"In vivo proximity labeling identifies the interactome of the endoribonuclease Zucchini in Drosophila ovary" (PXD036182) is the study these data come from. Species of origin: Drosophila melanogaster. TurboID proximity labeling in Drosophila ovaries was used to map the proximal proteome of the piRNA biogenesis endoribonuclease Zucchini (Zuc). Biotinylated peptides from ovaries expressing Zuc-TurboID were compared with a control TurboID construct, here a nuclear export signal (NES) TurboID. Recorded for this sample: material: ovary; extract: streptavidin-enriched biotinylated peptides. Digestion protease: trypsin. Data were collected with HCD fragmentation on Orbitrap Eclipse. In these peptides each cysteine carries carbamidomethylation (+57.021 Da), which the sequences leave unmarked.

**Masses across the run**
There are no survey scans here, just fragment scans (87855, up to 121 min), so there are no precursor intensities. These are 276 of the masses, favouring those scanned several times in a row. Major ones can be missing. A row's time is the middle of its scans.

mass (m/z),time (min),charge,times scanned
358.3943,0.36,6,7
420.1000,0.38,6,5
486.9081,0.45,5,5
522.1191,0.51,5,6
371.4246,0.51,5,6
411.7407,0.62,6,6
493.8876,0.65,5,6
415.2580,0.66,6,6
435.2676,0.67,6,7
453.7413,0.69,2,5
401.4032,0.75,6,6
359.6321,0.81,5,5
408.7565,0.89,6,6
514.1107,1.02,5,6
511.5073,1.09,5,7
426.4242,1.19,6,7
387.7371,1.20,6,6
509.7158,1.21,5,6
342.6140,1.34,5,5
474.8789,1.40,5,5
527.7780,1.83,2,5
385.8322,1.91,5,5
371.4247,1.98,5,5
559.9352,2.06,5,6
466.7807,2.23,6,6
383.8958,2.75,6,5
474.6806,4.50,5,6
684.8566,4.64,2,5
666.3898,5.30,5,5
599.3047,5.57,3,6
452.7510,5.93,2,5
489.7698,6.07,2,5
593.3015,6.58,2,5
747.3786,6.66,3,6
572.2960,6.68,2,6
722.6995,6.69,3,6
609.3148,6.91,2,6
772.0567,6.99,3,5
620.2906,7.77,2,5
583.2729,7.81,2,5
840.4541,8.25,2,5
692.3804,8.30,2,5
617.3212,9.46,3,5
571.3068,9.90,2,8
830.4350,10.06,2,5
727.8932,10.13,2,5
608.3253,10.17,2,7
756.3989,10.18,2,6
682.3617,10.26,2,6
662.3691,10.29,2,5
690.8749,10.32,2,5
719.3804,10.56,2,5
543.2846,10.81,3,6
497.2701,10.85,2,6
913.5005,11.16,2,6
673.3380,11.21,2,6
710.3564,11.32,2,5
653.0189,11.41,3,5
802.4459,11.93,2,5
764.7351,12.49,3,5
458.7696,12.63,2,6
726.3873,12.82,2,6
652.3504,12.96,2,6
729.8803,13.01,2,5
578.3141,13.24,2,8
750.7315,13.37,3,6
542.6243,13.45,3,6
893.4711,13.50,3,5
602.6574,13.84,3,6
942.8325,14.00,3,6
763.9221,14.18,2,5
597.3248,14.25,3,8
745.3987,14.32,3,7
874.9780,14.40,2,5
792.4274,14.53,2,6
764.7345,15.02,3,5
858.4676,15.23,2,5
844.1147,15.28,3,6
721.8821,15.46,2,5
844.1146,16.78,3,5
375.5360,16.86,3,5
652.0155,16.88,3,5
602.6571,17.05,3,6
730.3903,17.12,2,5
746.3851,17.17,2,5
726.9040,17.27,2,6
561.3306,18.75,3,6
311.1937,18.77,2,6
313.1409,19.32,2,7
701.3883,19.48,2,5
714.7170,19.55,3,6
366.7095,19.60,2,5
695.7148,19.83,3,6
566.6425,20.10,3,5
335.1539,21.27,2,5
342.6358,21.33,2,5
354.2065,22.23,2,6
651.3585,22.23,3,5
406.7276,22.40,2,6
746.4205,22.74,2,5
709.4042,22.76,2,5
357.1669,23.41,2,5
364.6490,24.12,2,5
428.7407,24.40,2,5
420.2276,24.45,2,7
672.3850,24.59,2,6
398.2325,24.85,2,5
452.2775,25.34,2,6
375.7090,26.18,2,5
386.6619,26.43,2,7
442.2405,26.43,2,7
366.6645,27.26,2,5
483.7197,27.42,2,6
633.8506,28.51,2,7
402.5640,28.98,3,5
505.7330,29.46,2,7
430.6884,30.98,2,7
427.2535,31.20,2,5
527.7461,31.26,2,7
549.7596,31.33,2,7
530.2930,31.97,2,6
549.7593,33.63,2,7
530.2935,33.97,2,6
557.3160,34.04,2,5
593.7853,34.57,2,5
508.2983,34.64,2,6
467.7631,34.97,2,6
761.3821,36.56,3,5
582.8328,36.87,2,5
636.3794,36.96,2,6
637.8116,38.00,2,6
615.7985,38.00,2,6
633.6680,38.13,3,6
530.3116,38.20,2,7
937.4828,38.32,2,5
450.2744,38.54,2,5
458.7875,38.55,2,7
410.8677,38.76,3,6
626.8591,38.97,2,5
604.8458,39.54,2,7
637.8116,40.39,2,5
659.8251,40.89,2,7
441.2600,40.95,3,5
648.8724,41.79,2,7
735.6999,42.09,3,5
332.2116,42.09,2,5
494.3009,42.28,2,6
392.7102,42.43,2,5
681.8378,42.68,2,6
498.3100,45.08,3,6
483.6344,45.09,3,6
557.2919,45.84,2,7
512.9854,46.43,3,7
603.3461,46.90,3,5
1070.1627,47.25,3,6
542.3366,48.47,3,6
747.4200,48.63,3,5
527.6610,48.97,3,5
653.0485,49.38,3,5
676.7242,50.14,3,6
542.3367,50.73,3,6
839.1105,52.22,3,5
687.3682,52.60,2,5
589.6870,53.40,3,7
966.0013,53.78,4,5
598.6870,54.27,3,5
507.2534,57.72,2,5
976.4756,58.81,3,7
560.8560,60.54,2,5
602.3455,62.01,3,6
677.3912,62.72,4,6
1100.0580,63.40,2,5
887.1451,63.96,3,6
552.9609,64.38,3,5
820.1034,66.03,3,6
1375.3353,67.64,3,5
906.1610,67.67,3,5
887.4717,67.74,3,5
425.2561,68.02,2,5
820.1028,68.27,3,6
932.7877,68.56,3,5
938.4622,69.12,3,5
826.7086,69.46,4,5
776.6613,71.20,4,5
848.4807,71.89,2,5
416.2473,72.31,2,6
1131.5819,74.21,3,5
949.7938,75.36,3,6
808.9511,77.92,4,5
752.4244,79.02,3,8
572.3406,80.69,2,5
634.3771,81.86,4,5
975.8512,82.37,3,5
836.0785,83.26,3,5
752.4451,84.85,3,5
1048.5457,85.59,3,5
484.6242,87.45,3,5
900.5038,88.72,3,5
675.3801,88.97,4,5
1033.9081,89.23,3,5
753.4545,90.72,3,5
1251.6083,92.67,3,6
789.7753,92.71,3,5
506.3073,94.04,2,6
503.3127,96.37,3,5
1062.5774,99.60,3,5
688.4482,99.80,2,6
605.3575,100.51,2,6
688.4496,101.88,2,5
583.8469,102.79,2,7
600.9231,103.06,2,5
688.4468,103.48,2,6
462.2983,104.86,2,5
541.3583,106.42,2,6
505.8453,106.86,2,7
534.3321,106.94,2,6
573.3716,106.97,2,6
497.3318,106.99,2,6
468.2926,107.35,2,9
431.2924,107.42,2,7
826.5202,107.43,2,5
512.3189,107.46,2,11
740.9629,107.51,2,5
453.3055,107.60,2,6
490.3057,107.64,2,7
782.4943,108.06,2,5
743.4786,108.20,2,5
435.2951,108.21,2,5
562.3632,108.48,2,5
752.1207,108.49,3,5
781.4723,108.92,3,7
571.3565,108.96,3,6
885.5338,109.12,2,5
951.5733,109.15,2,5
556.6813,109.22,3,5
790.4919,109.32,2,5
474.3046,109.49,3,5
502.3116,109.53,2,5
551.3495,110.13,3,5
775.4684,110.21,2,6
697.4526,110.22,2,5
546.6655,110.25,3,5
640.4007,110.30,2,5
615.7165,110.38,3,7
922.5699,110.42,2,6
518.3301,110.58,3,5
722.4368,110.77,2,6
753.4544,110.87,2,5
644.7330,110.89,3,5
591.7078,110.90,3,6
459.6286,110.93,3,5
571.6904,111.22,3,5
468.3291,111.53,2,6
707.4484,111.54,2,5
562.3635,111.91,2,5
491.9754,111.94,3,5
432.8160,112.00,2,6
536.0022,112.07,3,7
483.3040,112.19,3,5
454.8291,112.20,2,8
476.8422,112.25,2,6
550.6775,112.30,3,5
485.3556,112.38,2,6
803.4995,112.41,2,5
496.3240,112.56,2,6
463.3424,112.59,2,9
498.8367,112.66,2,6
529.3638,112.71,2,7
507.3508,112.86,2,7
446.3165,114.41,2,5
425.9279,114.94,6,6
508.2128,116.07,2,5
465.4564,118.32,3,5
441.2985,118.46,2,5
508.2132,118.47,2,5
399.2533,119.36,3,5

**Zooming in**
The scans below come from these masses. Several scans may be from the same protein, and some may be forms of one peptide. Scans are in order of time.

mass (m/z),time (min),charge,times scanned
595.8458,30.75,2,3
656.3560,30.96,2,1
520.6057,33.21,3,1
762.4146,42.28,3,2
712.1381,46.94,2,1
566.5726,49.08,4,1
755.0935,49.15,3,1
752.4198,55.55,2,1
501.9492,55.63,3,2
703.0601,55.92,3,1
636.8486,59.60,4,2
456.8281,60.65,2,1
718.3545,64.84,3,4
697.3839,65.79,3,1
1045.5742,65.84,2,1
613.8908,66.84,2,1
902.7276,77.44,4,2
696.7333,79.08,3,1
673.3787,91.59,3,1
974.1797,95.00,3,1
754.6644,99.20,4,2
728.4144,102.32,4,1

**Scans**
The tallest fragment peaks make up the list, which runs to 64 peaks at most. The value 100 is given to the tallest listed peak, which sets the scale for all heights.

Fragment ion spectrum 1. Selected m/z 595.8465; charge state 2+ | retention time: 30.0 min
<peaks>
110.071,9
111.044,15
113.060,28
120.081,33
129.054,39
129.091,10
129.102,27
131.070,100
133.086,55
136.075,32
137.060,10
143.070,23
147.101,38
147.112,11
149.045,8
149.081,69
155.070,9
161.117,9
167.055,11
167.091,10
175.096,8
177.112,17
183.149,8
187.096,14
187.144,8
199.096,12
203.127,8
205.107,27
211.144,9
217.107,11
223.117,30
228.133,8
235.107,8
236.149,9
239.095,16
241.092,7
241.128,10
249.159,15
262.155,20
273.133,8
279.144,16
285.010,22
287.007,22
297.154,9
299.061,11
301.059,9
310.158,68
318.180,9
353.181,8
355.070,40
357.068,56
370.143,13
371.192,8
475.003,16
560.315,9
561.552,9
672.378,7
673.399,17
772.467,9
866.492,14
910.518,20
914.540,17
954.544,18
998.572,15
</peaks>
Peaks accounted for: imm(Y) (136.075), y9 (914.540), y6 (673.399), b10-H2O (998.572), a2 (249.159), y5 (560.315), y7 (772.467)
Assignment: LYAAVIISQGR
Probability: 0.50
Other contenders: something else (prob. 0.50)
Source protein: mRNA export factor Gle1 (Gle1, Q9V4W1), if the peptide is right

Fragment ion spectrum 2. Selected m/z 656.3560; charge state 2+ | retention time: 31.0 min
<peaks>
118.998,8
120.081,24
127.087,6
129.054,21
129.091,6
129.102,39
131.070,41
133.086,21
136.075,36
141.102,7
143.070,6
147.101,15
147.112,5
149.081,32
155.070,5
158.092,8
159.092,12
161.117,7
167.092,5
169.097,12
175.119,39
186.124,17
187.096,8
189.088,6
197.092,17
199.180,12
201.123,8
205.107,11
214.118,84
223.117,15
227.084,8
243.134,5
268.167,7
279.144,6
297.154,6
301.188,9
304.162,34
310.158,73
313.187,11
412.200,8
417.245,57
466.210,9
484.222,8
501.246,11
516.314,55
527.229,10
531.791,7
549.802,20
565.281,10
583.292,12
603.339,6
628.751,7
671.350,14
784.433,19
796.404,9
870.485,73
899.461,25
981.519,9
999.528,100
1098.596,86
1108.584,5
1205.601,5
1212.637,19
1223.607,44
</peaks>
Peaks accounted for: y6 (999.528), y7 (1098.596), b2 (214.118), y5 (870.485), y3 (417.245), y4 (516.314), y1 (175.119), y2 (304.162), y7++ (549.802), y8 (1212.637), b2-NH3 (197.092), a2 (186.124), VEK(+226.08) internal (583.292), b3 (313.187), VEK(+226.08)-H2O internal (565.281), b5 (796.404), y6-H2O (981.519), EK(+226.08)-H2O internal (466.210), EK(+226.08) internal (484.222), y1-NH3 (158.092), LE internal (243.134)
Assignment: VNVEK(+226.08)VLER
Probability: 0.90
Source protein: Synaptobrevin (Syb, P18489)

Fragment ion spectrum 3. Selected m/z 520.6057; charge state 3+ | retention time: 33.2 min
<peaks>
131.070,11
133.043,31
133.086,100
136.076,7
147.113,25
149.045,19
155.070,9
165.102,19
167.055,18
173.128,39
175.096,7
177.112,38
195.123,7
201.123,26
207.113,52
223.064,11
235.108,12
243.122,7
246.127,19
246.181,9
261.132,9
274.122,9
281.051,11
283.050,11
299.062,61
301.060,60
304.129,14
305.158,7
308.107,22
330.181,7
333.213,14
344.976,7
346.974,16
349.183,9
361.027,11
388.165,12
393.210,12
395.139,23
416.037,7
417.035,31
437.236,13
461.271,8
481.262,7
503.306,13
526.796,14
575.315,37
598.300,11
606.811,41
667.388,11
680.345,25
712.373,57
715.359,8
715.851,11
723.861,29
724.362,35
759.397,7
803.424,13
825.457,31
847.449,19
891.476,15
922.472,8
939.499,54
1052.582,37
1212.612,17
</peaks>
Peaks accounted for: y6 (712.373), y8 (939.499), y10++ (606.811), a2 (173.128), y5 (575.315), y9 (1052.582), y12++ 13C (724.362), y7 (825.457), imm(C(cam)) (133.043), y12++ (723.861), b2 (201.123), y1 (147.113), y11++ (680.345), SFC internal (395.139), y10 (1212.612), y3 (333.213), y9++ (526.796), CLN internal (388.165), y10-NH3++ (598.300), y2 (246.181), y8-NH3 (922.472), y4 (461.271), b3-H2O (330.181)
Assignment: ISFCLNLHNQSVK
Probability: 0.99
Source protein: Probable 26S proteasome non-ATPase regulatory subunit 3 (Rpn3, P25161)

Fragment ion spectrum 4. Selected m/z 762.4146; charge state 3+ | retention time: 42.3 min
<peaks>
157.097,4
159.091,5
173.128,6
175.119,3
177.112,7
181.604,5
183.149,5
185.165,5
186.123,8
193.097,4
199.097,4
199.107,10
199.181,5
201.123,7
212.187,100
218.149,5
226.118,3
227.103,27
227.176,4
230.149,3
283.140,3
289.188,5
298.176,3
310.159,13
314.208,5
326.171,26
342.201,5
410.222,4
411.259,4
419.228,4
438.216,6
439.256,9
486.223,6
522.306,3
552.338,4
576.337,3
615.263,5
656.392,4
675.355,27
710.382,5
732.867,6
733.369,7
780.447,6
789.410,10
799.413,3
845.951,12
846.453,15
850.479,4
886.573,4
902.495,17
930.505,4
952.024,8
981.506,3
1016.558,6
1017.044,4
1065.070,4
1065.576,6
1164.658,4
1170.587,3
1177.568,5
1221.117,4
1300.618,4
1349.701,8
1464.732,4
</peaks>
Peaks accounted for: y11++ (675.355), VPE internal (326.171), y15++ (902.495), b14-H2O++ (846.453), y14++ (845.951), y13++ (789.410), PEVI internal (439.256), y11 (1349.701), y16++ (952.024), y12++ 13C (733.369), y2-NH3 (201.123), y12++ (732.867), y17++ (1016.558), y18++ 13C (1065.576), EVI internal (342.201), y2 (218.149), y18+++ (710.382), y3 (289.188), y12 (1464.732), b2 (157.097), y18++ (1065.070), y7 (930.505), PEVII internal (552.338), y6 (576.337), PAN internal (283.140)
Assignment: GVPEVIIIDPANHK(+226.08)TSVAAK
Probability: 0.90
Source protein: Filamin-A (cher, Q9VEN1)

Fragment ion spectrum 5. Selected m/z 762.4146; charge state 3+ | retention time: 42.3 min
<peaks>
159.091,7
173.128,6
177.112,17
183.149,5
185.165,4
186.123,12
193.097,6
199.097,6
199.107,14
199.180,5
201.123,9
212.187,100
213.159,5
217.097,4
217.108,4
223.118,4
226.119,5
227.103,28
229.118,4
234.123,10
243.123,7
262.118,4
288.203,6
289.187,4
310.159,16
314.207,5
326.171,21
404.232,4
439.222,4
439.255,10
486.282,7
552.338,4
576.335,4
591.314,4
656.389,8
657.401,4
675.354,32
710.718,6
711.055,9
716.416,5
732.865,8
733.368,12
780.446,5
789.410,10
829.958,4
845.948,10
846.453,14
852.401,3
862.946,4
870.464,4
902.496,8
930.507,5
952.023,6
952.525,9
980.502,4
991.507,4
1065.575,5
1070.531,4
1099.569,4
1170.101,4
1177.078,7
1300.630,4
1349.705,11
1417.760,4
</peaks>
Same precursor as scan 4 and at about the same time. Recurring here: that scan's y7, y11, y11++, y12++, y13++, y14++, y15++ and y16++.
Peaks accounted for: y11++ (675.354), VPE internal (326.171), b14-H2O++ (846.453), y12++ 13C (733.368), y11 (1349.705), y14++ (845.948), PEVI internal (439.255), y13++ (789.410), y16++ 13C (952.525), y2-NH3 (201.123), y15++ (902.496), y12++ (732.865), y16++ (952.023), y7 (930.507), y3 (289.187), PEVII internal (552.338), y9++ (591.314), y6 (576.335)
Assignment: GVPEVIIIDPANHK(+226.08)TSVAAK
Probability: 0.90
Source protein: Filamin-A (cher, Q9VEN1)

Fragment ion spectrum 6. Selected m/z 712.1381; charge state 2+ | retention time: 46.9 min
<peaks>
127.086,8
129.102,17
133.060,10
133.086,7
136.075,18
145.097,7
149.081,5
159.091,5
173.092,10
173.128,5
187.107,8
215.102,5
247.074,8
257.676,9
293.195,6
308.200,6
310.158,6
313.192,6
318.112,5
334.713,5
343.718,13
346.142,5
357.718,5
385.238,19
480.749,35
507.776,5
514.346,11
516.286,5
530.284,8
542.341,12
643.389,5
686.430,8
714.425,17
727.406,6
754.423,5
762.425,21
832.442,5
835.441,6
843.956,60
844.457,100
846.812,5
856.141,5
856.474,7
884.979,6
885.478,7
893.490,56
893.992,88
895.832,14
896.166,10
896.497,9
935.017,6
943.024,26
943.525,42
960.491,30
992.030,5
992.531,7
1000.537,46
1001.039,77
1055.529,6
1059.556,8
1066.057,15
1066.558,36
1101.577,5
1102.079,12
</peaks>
Peaks accounted for: nothing assigned
Assignment: unassigned

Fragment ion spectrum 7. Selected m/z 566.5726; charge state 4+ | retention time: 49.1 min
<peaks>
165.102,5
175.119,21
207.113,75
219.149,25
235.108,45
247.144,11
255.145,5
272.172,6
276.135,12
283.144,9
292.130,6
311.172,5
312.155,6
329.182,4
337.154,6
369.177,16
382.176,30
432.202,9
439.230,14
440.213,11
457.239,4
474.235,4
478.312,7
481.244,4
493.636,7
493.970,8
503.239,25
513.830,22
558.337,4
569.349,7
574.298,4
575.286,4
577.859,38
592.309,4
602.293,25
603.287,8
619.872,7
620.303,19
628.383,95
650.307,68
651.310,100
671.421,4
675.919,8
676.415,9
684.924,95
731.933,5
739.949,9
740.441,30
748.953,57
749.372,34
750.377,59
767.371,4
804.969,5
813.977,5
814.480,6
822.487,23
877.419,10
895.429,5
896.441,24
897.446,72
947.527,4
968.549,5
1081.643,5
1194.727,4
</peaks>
Peaks accounted for: y11++ (628.383), y12++ (684.924), y13++ (748.953), y10++ (577.859), y13-NH3++ (740.441), b6-H2O (602.293), y14++ (822.487), y9++ (513.830), y1 (175.119), b6 (620.303), b4-NH3 (369.177), b5-H2O (439.230), FQ internal (276.135), b5-NH3 (440.213), b8-H2O (877.419), y12-NH3++ (676.415), y13-H2O++ (739.949), y12-H2O++ (675.919), y11-NH3++ (619.872), y8++ (478.312), y10-NH3++ (569.349), b3-NH3 (312.155), y14-NH3++ 13C (814.480), GAY internal (292.130), y14-NH3++ (813.977), b3-H2O (311.172), b8 (895.429), b5 (457.239), b3 (329.182), b7 (767.371), a6 (592.309)
Assignment: QSLGAYFQLTQAVRLGNLKR
Probability: 0.99
Source protein: Probable 26S proteasome non-ATPase regulatory subunit 3 (Rpn3, P25161)
Probably co-isolated: SFFVFACPR [z=2] - b2 (235.108), y2 (272.172), b3 (382.176), y3 (432.202), b4 (481.244), y4 (503.239), y5 (650.307), y6 (749.372), y7 (896.441)

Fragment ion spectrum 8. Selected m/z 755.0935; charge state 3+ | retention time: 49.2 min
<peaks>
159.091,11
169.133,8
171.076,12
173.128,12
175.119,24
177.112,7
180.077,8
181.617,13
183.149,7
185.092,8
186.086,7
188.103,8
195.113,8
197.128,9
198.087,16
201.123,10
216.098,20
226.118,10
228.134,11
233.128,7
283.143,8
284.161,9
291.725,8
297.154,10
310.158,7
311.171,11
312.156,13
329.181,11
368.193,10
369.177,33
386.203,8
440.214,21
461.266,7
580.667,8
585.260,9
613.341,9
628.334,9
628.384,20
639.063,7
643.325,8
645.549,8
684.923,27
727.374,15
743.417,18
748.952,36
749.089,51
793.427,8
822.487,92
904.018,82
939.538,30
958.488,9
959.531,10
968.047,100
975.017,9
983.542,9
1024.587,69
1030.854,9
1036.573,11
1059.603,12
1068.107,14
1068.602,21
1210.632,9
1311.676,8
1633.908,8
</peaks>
The same neutral mass as scan 7, at another charge and at about the same time. Recurring here: scan 7's b3, y1, y11++, y12++, y13++ and y14++.
Peaks accounted for: y17++ (968.047), y14++ (822.487), y15++ (904.018), y18++ (1024.587), p-H2O+++ (749.089), y13++ (748.952), b4-NH3 (369.177), y16++ (939.538), y12++ (684.923), y1 (175.119), y19++ 13C (1068.602), b5-NH3 (440.214), b2 (216.098), y11++ (628.384), b2-H2O (198.087), y19++ (1068.107), b3-NH3 (312.156), SL-CO internal (173.128), NL internal (228.134), b19-NH3++ (1036.573), b3-H2O (311.171), b3 (329.181), b4-H2O (368.193), y17-NH3++ (959.531), SL internal (201.123), a2 (188.103), b4 (386.203)
Assignment: QSLGAYFQLTQAVRLGNLKR
Probability: 0.99
Source protein: Probable 26S proteasome non-ATPase regulatory subunit 3 (Rpn3, P25161)

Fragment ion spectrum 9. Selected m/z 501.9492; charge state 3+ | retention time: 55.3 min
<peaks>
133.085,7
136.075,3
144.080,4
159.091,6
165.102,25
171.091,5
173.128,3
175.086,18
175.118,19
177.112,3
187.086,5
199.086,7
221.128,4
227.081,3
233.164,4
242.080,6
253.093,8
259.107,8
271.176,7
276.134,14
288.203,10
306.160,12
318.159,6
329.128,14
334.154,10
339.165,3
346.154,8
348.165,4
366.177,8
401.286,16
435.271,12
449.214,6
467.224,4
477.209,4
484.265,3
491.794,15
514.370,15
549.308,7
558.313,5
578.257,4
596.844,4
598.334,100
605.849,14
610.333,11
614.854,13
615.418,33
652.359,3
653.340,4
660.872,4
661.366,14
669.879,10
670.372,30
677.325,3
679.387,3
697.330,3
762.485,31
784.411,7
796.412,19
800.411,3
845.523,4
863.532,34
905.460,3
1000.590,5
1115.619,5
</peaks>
Peaks accounted for: y7 (863.532), y5 (615.418), y6 (762.485), y11-NH3++ (670.372), y1 (175.118), y3 (401.286), y4 (514.370), y8-H2O++ (491.794), y10-H2O++ (605.849), b2 (276.134), y10++ (614.854), y11-H2O++ (669.879), y2 (288.203), DH internal (253.093), LDH internal (366.177), b2-NH3 (259.107), y2-NH3 (271.176), y9-H2O++ (549.308), y9 (1115.619), y8 (1000.590), y9++ (558.313), y7-H2O (845.523), LDHT internal (467.224)
Assignment: FQLDHTFTLIIR
Probability: 0.99
Source protein: Probable 26S proteasome non-ATPase regulatory subunit 3 (Rpn3, P25161)

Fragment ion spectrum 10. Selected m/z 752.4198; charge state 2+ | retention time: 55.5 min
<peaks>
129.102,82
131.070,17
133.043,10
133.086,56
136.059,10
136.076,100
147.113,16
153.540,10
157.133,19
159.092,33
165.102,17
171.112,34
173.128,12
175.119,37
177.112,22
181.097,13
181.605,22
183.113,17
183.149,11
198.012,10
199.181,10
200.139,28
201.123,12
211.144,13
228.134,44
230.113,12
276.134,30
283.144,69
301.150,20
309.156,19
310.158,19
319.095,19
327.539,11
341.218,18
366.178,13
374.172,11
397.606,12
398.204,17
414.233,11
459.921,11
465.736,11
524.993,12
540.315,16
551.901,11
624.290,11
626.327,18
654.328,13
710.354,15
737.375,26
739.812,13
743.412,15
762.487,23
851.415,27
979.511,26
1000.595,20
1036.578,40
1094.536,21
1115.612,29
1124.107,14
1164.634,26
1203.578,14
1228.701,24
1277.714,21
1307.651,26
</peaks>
Same neutral mass as scan 9, at another charge and at about the same time. Recurring here: that scan's b2, y1, y6, y8 and y9.
Peaks accounted for: y1 (175.119), b2 (276.134), y9 (1115.612), y10 (1228.701), y6 (762.487), y8 (1000.595), p-H2O++ (743.412)
Assignment: FQLDHTFTLIIR
Probability: 0.90
Source protein: Probable 26S proteasome non-ATPase regulatory subunit 3 (Rpn3, P25161)

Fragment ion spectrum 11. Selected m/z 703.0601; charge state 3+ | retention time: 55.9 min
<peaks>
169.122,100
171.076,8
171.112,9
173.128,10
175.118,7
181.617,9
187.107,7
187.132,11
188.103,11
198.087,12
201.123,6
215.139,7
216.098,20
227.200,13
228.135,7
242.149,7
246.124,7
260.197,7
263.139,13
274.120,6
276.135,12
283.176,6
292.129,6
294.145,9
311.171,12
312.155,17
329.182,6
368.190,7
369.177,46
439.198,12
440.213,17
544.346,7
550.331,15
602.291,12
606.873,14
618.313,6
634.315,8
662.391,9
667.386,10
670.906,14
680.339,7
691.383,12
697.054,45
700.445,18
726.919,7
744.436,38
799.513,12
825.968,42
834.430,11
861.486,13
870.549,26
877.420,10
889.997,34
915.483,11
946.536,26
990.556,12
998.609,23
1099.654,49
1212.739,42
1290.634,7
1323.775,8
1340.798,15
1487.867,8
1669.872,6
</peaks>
Against scan 8, the neutral mass is about 156.10 Da lighter. Shared peaks include that scan's b2 and b3. Moved by the same mass, divided by the ion's charge: scan 8's y11++ to 550.331 (y10++ here), y12++ to 606.873 (y11++ here), y13++ to 670.906 (y12++ here), y14++ to 744.436 (y13++ here), y15++ to 825.968 (y14++ here).
Peaks accounted for: y10 (1099.654), b4-NH3 (369.177), p-H2O+++ (697.054), y14++ (825.968), y11 (1212.739), y13++ (744.436), y16++ (889.997), y8 (870.549), y17++ (946.536), y9 (998.609), b2 (216.098), y6 (700.445), b5-NH3 (440.213), b3-NH3 (312.155), y10++ (550.331), y12 (1340.798), y12++ (670.906), y11++ (606.873), y15++ (861.486), b6-H2O (602.291), YFQ internal (439.198), b2-H2O (198.087), FQ internal (276.135), y7 (799.513), b3-H2O (311.171), b17-H2O++ (915.483), a2 (188.103), SL-CO internal (173.128), b8-H2O (877.420), y12-NH3++ (662.391), LG internal (171.112), y12-NH3 (1323.775), y13 (1487.867), y2 (260.197), QL internal (242.149), LT internal (215.139), NL internal (228.135), b12-H2O (1290.634), y5 (544.346), b4-H2O (368.190), SL internal (201.123), b3 (329.182), GAY internal (292.129)
Assignment: QSLGAYFQLTQAVRLGNLK
Probability: 0.99
Source protein: Probable 26S proteasome non-ATPase regulatory subunit 3 (Rpn3, P25161)

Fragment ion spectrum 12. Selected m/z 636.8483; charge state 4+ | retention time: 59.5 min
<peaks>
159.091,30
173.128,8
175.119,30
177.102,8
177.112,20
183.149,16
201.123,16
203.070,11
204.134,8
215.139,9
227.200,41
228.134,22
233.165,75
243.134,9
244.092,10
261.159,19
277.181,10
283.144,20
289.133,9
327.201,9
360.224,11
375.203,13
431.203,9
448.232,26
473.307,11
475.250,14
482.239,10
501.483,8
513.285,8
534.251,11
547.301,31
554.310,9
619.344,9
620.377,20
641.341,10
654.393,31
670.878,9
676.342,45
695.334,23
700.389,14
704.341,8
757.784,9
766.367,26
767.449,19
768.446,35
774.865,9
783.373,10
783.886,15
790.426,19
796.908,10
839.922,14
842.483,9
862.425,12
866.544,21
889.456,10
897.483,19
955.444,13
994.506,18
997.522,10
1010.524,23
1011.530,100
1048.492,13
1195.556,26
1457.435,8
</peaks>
Peaks accounted for: y5 (676.342), b7 (654.393), y4 (547.301), y1 (175.119), imm(W) (159.091), y9 (1195.556), y3 (448.232), b9 (866.544), y13++ (839.922), y8 (1048.492), y6 (862.425), y12++ (783.373), y14++ (889.456), y12-NH3++ (774.865), y3-NH3 (431.203), VIN internal (327.201)
Assignment: GKGLLNAIVINQKFDAWEVCLR
Probability: 0.99
Source protein: Ornithine aminotransferase, mitochondrial (Oat, Q9VW26)

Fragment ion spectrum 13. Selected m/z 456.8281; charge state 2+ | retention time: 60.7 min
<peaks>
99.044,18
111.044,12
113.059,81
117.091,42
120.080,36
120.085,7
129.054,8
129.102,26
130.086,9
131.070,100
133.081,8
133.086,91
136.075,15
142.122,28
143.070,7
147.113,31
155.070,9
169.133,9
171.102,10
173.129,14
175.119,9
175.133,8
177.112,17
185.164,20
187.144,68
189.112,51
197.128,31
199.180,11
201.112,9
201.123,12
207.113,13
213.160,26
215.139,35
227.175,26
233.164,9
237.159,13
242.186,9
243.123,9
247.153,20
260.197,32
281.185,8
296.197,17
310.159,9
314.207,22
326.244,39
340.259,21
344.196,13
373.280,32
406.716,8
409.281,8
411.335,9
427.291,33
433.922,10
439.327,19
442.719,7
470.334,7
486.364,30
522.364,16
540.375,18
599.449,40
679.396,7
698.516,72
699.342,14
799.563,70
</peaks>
Peaks accounted for: y6 (698.516), y7 (799.563), a2 (187.144), y5 (599.449), VLI internal (326.244), b2 (215.139), b4 (427.291), y3 (373.280), y2 (260.197), y1 (147.113), b2-H2O (197.128), y4 (486.364), y1-H2O (129.102), b3 (314.207), LIL internal (340.259), VLIL internal (439.327), b5 (540.375), b3-H2O (296.197), b5-H2O (522.364), y1-NH3 (130.086), y2-H2O (242.186), b4-H2O (409.281)
Assignment: ITVLILLK
Probability: 0.99
Source protein: Anaphase-promoting complex subunit 5 (ida-RA, B5RJ81)

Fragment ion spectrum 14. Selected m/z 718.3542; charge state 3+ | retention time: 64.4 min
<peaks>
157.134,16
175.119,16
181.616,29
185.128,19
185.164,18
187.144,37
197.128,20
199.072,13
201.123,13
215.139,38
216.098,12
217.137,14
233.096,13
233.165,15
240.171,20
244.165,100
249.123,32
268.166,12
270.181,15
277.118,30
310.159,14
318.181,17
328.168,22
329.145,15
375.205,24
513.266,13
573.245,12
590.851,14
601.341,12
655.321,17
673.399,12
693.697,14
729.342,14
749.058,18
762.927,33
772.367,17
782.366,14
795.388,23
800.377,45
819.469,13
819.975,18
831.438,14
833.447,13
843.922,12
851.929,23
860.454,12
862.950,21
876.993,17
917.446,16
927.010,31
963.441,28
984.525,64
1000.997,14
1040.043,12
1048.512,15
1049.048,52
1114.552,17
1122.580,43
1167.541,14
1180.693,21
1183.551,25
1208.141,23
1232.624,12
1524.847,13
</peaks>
Peaks accounted for: nothing assigned
Assignment: no confident match

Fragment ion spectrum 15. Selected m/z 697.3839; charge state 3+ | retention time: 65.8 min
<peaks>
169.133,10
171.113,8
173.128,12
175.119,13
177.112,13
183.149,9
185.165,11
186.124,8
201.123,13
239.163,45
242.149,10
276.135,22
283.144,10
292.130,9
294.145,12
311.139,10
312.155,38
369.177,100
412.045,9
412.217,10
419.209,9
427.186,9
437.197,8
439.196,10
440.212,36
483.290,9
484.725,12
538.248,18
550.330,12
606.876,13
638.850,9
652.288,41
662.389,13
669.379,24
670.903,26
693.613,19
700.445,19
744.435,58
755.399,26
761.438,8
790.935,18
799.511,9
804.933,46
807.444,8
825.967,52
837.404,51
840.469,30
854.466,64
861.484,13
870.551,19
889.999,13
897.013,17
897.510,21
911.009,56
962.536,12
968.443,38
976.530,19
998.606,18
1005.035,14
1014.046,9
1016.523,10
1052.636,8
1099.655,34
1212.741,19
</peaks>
Relative to scan 11, the neutral mass is about 17.03 Da lighter. Recurring here: that scan's y10++, y11, y11++, y12++, y13++, y14++, y15++ and y16++. Shifted by that mass: scan 11's b3 to 312.155.
Peaks accounted for: b4 (369.177), y13++ (744.435), y14++ (825.967), b3 (312.155), b5 (440.212), y10 (1099.655), y12++ (670.903), y8 (870.551), y11 (1212.741), y6 (700.445), y9 (998.606), y12-NH3++ (662.389), y16++ (889.999), y11++ (606.876), y15++ (861.484), b3-H2O (294.145), y10++ (550.330), a5 (412.217), LGA internal (242.149), YFQ internal (439.196), y7 (799.511), GAY internal (292.130)
Assignment: (-17.03)-QSLGAYFQLTQAVRLGNLK
Probability: 0.99
Source protein: Probable 26S proteasome non-ATPase regulatory subunit 3 (Rpn3, P25161)

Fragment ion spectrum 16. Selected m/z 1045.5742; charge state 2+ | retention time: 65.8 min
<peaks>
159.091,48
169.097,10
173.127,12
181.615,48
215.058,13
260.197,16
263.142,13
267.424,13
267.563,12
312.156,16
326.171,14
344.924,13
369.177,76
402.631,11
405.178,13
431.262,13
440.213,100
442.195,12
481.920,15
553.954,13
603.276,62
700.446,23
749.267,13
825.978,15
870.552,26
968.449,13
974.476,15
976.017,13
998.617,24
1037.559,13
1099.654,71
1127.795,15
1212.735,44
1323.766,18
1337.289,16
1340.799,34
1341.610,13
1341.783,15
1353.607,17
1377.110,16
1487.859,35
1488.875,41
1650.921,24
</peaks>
Same neutral mass as scan 15, at another charge and at about the same time. The peaks in common include that scan's b4, b5, y6, y8, y9, y10, y11 and y14++.
Peaks accounted for: b5 (440.213), b4 (369.177), y10 (1099.654), b6 (603.276), y11 (1212.735), y13 (1487.859), y12 (1340.799), y8 (870.552), y9 (998.617), y14 (1650.921), y6 (700.446), y12-NH3 (1323.766), b3 (312.156), y2 (260.197), y14++ (825.978), b9-NH3 (974.476), y4 (431.262)
Assignment: (-17.03)-QSLGAYFQLTQAVRLGNLK
Probability: 0.99
Source protein: Probable 26S proteasome non-ATPase regulatory subunit 3 (Rpn3, P25161)

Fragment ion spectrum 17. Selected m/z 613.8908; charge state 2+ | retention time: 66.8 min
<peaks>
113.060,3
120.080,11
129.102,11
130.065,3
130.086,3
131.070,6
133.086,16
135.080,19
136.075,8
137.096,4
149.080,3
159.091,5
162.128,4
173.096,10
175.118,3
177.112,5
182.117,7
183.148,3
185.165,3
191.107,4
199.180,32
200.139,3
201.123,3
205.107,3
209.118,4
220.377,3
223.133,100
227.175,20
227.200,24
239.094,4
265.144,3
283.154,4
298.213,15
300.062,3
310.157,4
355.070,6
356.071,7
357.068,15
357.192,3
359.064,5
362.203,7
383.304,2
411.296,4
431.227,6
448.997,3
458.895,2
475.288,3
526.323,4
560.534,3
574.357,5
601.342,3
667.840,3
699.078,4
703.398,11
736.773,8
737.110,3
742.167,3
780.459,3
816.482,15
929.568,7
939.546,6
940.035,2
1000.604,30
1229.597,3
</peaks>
Peaks accounted for: a2 (199.180), y9 (1000.604), b2 (227.175), y7 (816.482), b3 (298.213), y1-H2O (129.102), y6 (703.398), y3 (362.203), y8 (929.568), y5 (574.357), b4 (411.296), y4 (475.288), y1-NH3 (130.086), a4 (383.304)
Assignment: LIALIEVLSQK
Probability: 0.99
Source protein: Filamin-A (cher, Q9VEN1)

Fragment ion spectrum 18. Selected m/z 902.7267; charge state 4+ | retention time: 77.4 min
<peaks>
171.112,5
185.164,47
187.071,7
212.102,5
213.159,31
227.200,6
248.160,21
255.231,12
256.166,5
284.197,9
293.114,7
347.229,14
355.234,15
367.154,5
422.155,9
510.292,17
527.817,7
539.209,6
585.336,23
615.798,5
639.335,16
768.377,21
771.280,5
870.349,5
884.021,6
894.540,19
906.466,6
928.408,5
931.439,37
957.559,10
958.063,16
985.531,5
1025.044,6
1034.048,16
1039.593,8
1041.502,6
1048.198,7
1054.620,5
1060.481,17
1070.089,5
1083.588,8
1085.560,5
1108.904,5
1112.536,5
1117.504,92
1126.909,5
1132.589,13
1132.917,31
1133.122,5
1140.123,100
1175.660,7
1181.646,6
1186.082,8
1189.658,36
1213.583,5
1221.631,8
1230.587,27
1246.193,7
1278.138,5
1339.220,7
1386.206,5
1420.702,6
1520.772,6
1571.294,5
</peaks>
Peaks accounted for: b22++ (1140.123), y9 (1117.504), a2 (185.164), y7 (931.439), b23++ (1189.658), y31+++ 13C (1132.917), b2 (213.159), y10 (1230.587), y6 (768.377), y2 (248.160), y8 (1060.481), y4 (510.292), y5 (639.335), b19++ 13C (958.063), b4 (355.234), y3 (347.229), y31+++ (1132.589), b19++ (957.559), b3 (284.197), EYE internal (422.155), GE internal (187.071), b24++ (1246.193), b11++ (527.817), EY internal (293.114), b26++ (1339.220), b18++ (884.021), AAL internal (256.166), b11 (1054.620), y30+++ (1108.904), VA internal (171.112), y10++ (615.798)
Assignment: IVAALTAQASKLALTSRAFYSDVLGEYEEYVTK
Probability: 0.99
Source protein: Ornithine aminotransferase, mitochondrial (Oat, Q9VW26)

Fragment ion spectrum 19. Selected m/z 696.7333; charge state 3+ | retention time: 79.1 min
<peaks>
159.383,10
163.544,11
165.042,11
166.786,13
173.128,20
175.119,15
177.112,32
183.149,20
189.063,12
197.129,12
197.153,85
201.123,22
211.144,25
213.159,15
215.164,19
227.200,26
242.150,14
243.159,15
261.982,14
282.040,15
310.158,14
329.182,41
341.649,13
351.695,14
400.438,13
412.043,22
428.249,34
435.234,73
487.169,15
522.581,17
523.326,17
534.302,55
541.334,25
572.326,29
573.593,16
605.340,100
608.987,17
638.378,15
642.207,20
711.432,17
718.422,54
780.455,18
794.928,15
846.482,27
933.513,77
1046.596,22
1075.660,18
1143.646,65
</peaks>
Peaks accounted for: y5 (605.340), y8 (933.513), y3 (435.234), y10 (1143.646), y4 (534.302), y6 (718.422), b3 (329.182), b4 (428.249), y10++ (572.326), y7 (846.482), b5 (541.334), PI internal (211.144), y9 (1046.596), b2 (201.123), PI-CO internal (183.149), a2 (173.128), b8-H2O (780.455), b7 (711.432), b5-H2O (523.326), VL internal (213.159), y1 (175.119), LQ internal (242.150), VP internal (197.129)
Assignment: SLQVLLGSFPISQLAVPYR
Probability: 0.99
Source protein: Guanine nucleotide-binding protein-like 1 (Ns4, Q9VIJ9)

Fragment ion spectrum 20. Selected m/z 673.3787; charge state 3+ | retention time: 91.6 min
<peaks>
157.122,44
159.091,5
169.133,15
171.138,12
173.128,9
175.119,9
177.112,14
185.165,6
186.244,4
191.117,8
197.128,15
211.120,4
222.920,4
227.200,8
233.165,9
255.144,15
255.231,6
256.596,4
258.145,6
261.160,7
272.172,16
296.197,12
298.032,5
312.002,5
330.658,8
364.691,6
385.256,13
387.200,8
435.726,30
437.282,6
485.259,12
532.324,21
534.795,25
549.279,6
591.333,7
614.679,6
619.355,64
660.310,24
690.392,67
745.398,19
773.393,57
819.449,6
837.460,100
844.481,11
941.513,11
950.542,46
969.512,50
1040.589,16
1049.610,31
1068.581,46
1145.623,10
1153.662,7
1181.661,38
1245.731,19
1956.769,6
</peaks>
Peaks accounted for: y7 (837.460), y6 (690.392), y5 (619.355), b6 (773.393), b8 (969.512), y8 (950.542), b9 (1068.581), b10 (1181.661), y9 (1049.610), b7++ (435.726), b9++ (534.795), b5 (660.310), y4 (532.324), a6 (745.398), y11 (1245.731), y2 (272.172), a9 (1040.589), PV-CO internal (169.133), y2-NH3 (255.144), PV internal (197.128), y3 (385.256), PVV internal (296.197), b8++ (485.259), a8 (941.513), y1 (175.119), LF-CO internal (233.165), b5++ (330.658), b6++ (387.200), LF internal (261.160), b10++ (591.333), y7-H2O (819.449)
Assignment: DRYPQLPVVLFASFLPR
Probability: 0.99
Source protein: Guanine nucleotide-binding protein-like 1 (Ns4, Q9VIJ9)

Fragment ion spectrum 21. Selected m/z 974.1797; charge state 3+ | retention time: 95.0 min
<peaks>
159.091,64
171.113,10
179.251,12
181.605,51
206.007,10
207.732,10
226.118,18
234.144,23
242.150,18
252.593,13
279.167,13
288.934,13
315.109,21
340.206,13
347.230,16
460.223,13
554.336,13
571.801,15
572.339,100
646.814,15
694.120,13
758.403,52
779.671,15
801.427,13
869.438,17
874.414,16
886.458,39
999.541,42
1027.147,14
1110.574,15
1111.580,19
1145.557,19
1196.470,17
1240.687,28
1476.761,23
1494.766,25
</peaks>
Peaks accounted for: y5 (572.339), imm(W) (159.091), y7 (758.403), y9 (999.541), y8 (886.458), y11 (1240.687), b17 (1494.766), b17-H2O (1476.761), y2 (234.144), y10-NH3 13C (1111.580), b14-H2O (1145.557), PQ internal (226.118), LQ internal (242.150), y8-NH3 (869.438), y3 (347.230), y10-NH3 (1110.574), GL internal (171.113)
Assignment: FGSGSAGLGSALASFALWLQLQGEPQLSK
Probability: 0.90
Source protein: Anaphase-promoting complex subunit 5 (ida-RA, B5RJ81)

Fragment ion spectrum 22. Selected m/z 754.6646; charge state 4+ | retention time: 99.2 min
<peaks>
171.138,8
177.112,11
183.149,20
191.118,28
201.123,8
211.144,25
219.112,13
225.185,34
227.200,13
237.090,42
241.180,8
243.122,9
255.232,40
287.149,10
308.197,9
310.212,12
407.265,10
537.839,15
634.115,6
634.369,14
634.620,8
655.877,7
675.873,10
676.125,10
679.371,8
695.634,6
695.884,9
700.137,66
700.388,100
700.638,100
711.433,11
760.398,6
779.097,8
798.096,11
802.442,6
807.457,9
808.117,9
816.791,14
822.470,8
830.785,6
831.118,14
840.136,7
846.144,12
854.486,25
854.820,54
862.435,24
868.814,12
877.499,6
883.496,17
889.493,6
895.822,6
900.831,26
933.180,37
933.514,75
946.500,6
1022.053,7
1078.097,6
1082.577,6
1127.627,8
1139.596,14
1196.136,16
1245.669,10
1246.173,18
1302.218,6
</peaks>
Peaks accounted for: y24++++ 13C2 (700.638), y24++++ 13C (700.388), y24+++ 13C (933.514), y24++++ (700.137), y2 (237.090), y24+++ (933.180), a2 (191.118), y23+++ (900.831), y21++ 13C (1246.173), y20++ (1196.136), y9++ (537.839), y19++ (1139.596), y21+++ 13C (831.118), b2 (219.112), y21++ (1245.669), y23++++ (675.873), y23++++ 13C (676.125), y22++ (1302.218), y21+++ (830.785), b23+++ (889.493), b10 (1082.577)
Assignment: FAPPLVINETQMRESIDIIRKTILSM
Probability: 0.90
Source protein: Ornithine aminotransferase, mitochondrial (Oat, Q9VW26)

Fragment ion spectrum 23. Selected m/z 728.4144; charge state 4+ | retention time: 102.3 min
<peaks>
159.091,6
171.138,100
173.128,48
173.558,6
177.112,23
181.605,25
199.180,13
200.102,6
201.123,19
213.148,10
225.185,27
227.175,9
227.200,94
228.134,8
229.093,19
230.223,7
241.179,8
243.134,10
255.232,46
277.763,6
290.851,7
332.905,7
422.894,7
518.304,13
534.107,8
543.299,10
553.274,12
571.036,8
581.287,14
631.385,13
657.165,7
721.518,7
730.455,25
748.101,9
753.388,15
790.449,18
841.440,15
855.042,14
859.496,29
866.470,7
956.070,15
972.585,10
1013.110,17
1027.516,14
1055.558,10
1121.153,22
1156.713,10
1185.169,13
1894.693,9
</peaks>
Peaks accounted for: a2 (173.128), y7 (859.496), y6 (730.455), b2 (201.123), y21+++ (790.449), y17++ (956.070), y15++ (855.042), y21++ (1185.169), y4 (518.304), y5 (631.385), y8 (972.585)
Assignment: SINNLETDLSDGLRLIALIEVLSQKR
Probability: 0.90
Source protein: Filamin-A (cher, Q9VEN1)

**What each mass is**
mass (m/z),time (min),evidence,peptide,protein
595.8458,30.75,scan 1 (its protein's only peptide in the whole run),LYAAVIISQGR (uncertain),"Gle1, if the peptide is right (rests on one peptide)"
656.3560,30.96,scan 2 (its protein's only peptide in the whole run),VNVEK(+226.08)VLER,Syb (rests on one peptide)
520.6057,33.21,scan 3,ISFCLNLHNQSVK,Rpn3
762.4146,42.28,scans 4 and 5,GVPEVIIIDPANHK(+226.08)TSVAAK,cher
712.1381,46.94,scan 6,unassigned,-
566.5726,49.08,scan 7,QSLGAYFQLTQAVRLGNLKR,Rpn3
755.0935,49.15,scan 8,QSLGAYFQLTQAVRLGNLKR,Rpn3
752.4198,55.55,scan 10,FQLDHTFTLIIR,Rpn3
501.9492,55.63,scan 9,FQLDHTFTLIIR,Rpn3
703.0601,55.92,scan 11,QSLGAYFQLTQAVRLGNLK,Rpn3
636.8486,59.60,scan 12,GKGLLNAIVINQKFDAWEVCLR,Oat
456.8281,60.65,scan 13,ITVLILLK,ida-RA
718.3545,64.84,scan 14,unassigned,-
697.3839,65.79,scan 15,(-17.03)-QSLGAYFQLTQAVRLGNLK,Rpn3
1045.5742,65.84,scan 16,(-17.03)-QSLGAYFQLTQAVRLGNLK,Rpn3
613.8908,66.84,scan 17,LIALIEVLSQK,cher
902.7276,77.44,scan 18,IVAALTAQASKLALTSRAFYSDVLGEYEEYVTK,Oat
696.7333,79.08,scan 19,SLQVLLGSFPISQLAVPYR,Ns4
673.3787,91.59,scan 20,DRYPQLPVVLFASFLPR,Ns4
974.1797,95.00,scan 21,FGSGSAGLGSALASFALWLQLQGEPQLSK,ida-RA
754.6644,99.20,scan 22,FAPPLVINETQMRESIDIIRKTILSM,Oat
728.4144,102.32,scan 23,SINNLETDLSDGLRLIALIEVLSQKR,cher

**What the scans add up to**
- Scans 3, 7, 8, 9, 10, 11, 15 and 16: 4 peptides of Probable 26S proteasome non-ATPase regulatory subunit 3 (Rpn3, P25161). These scans cover residues 316-335, 347-358 and 441-453 of its 494 residues.
- Scans 4, 5, 17 and 23: 3 peptides of Filamin-A (cher, Q9VEN1). These scans cover residues 35-60 and 387-406 of its 2210 residues.
- Scans 12, 18 and 22: 3 peptides of Ornithine aminotransferase, mitochondrial (Oat, Q9VW26). These scans cover residues 91-123, 367-388 and 406-431 of its 431 residues.
- Scans 13 and 21: 2 peptides of Anaphase-promoting complex subunit 5 (ida-RA, B5RJ81). These scans cover residues 51-58 and 486-514 of its 778 residues.
- Scans 19 and 20: 2 peptides of Guanine nucleotide-binding protein-like 1 (Ns4, Q9VIJ9). These scans cover residues 230-246 and 396-414 of its 575 residues.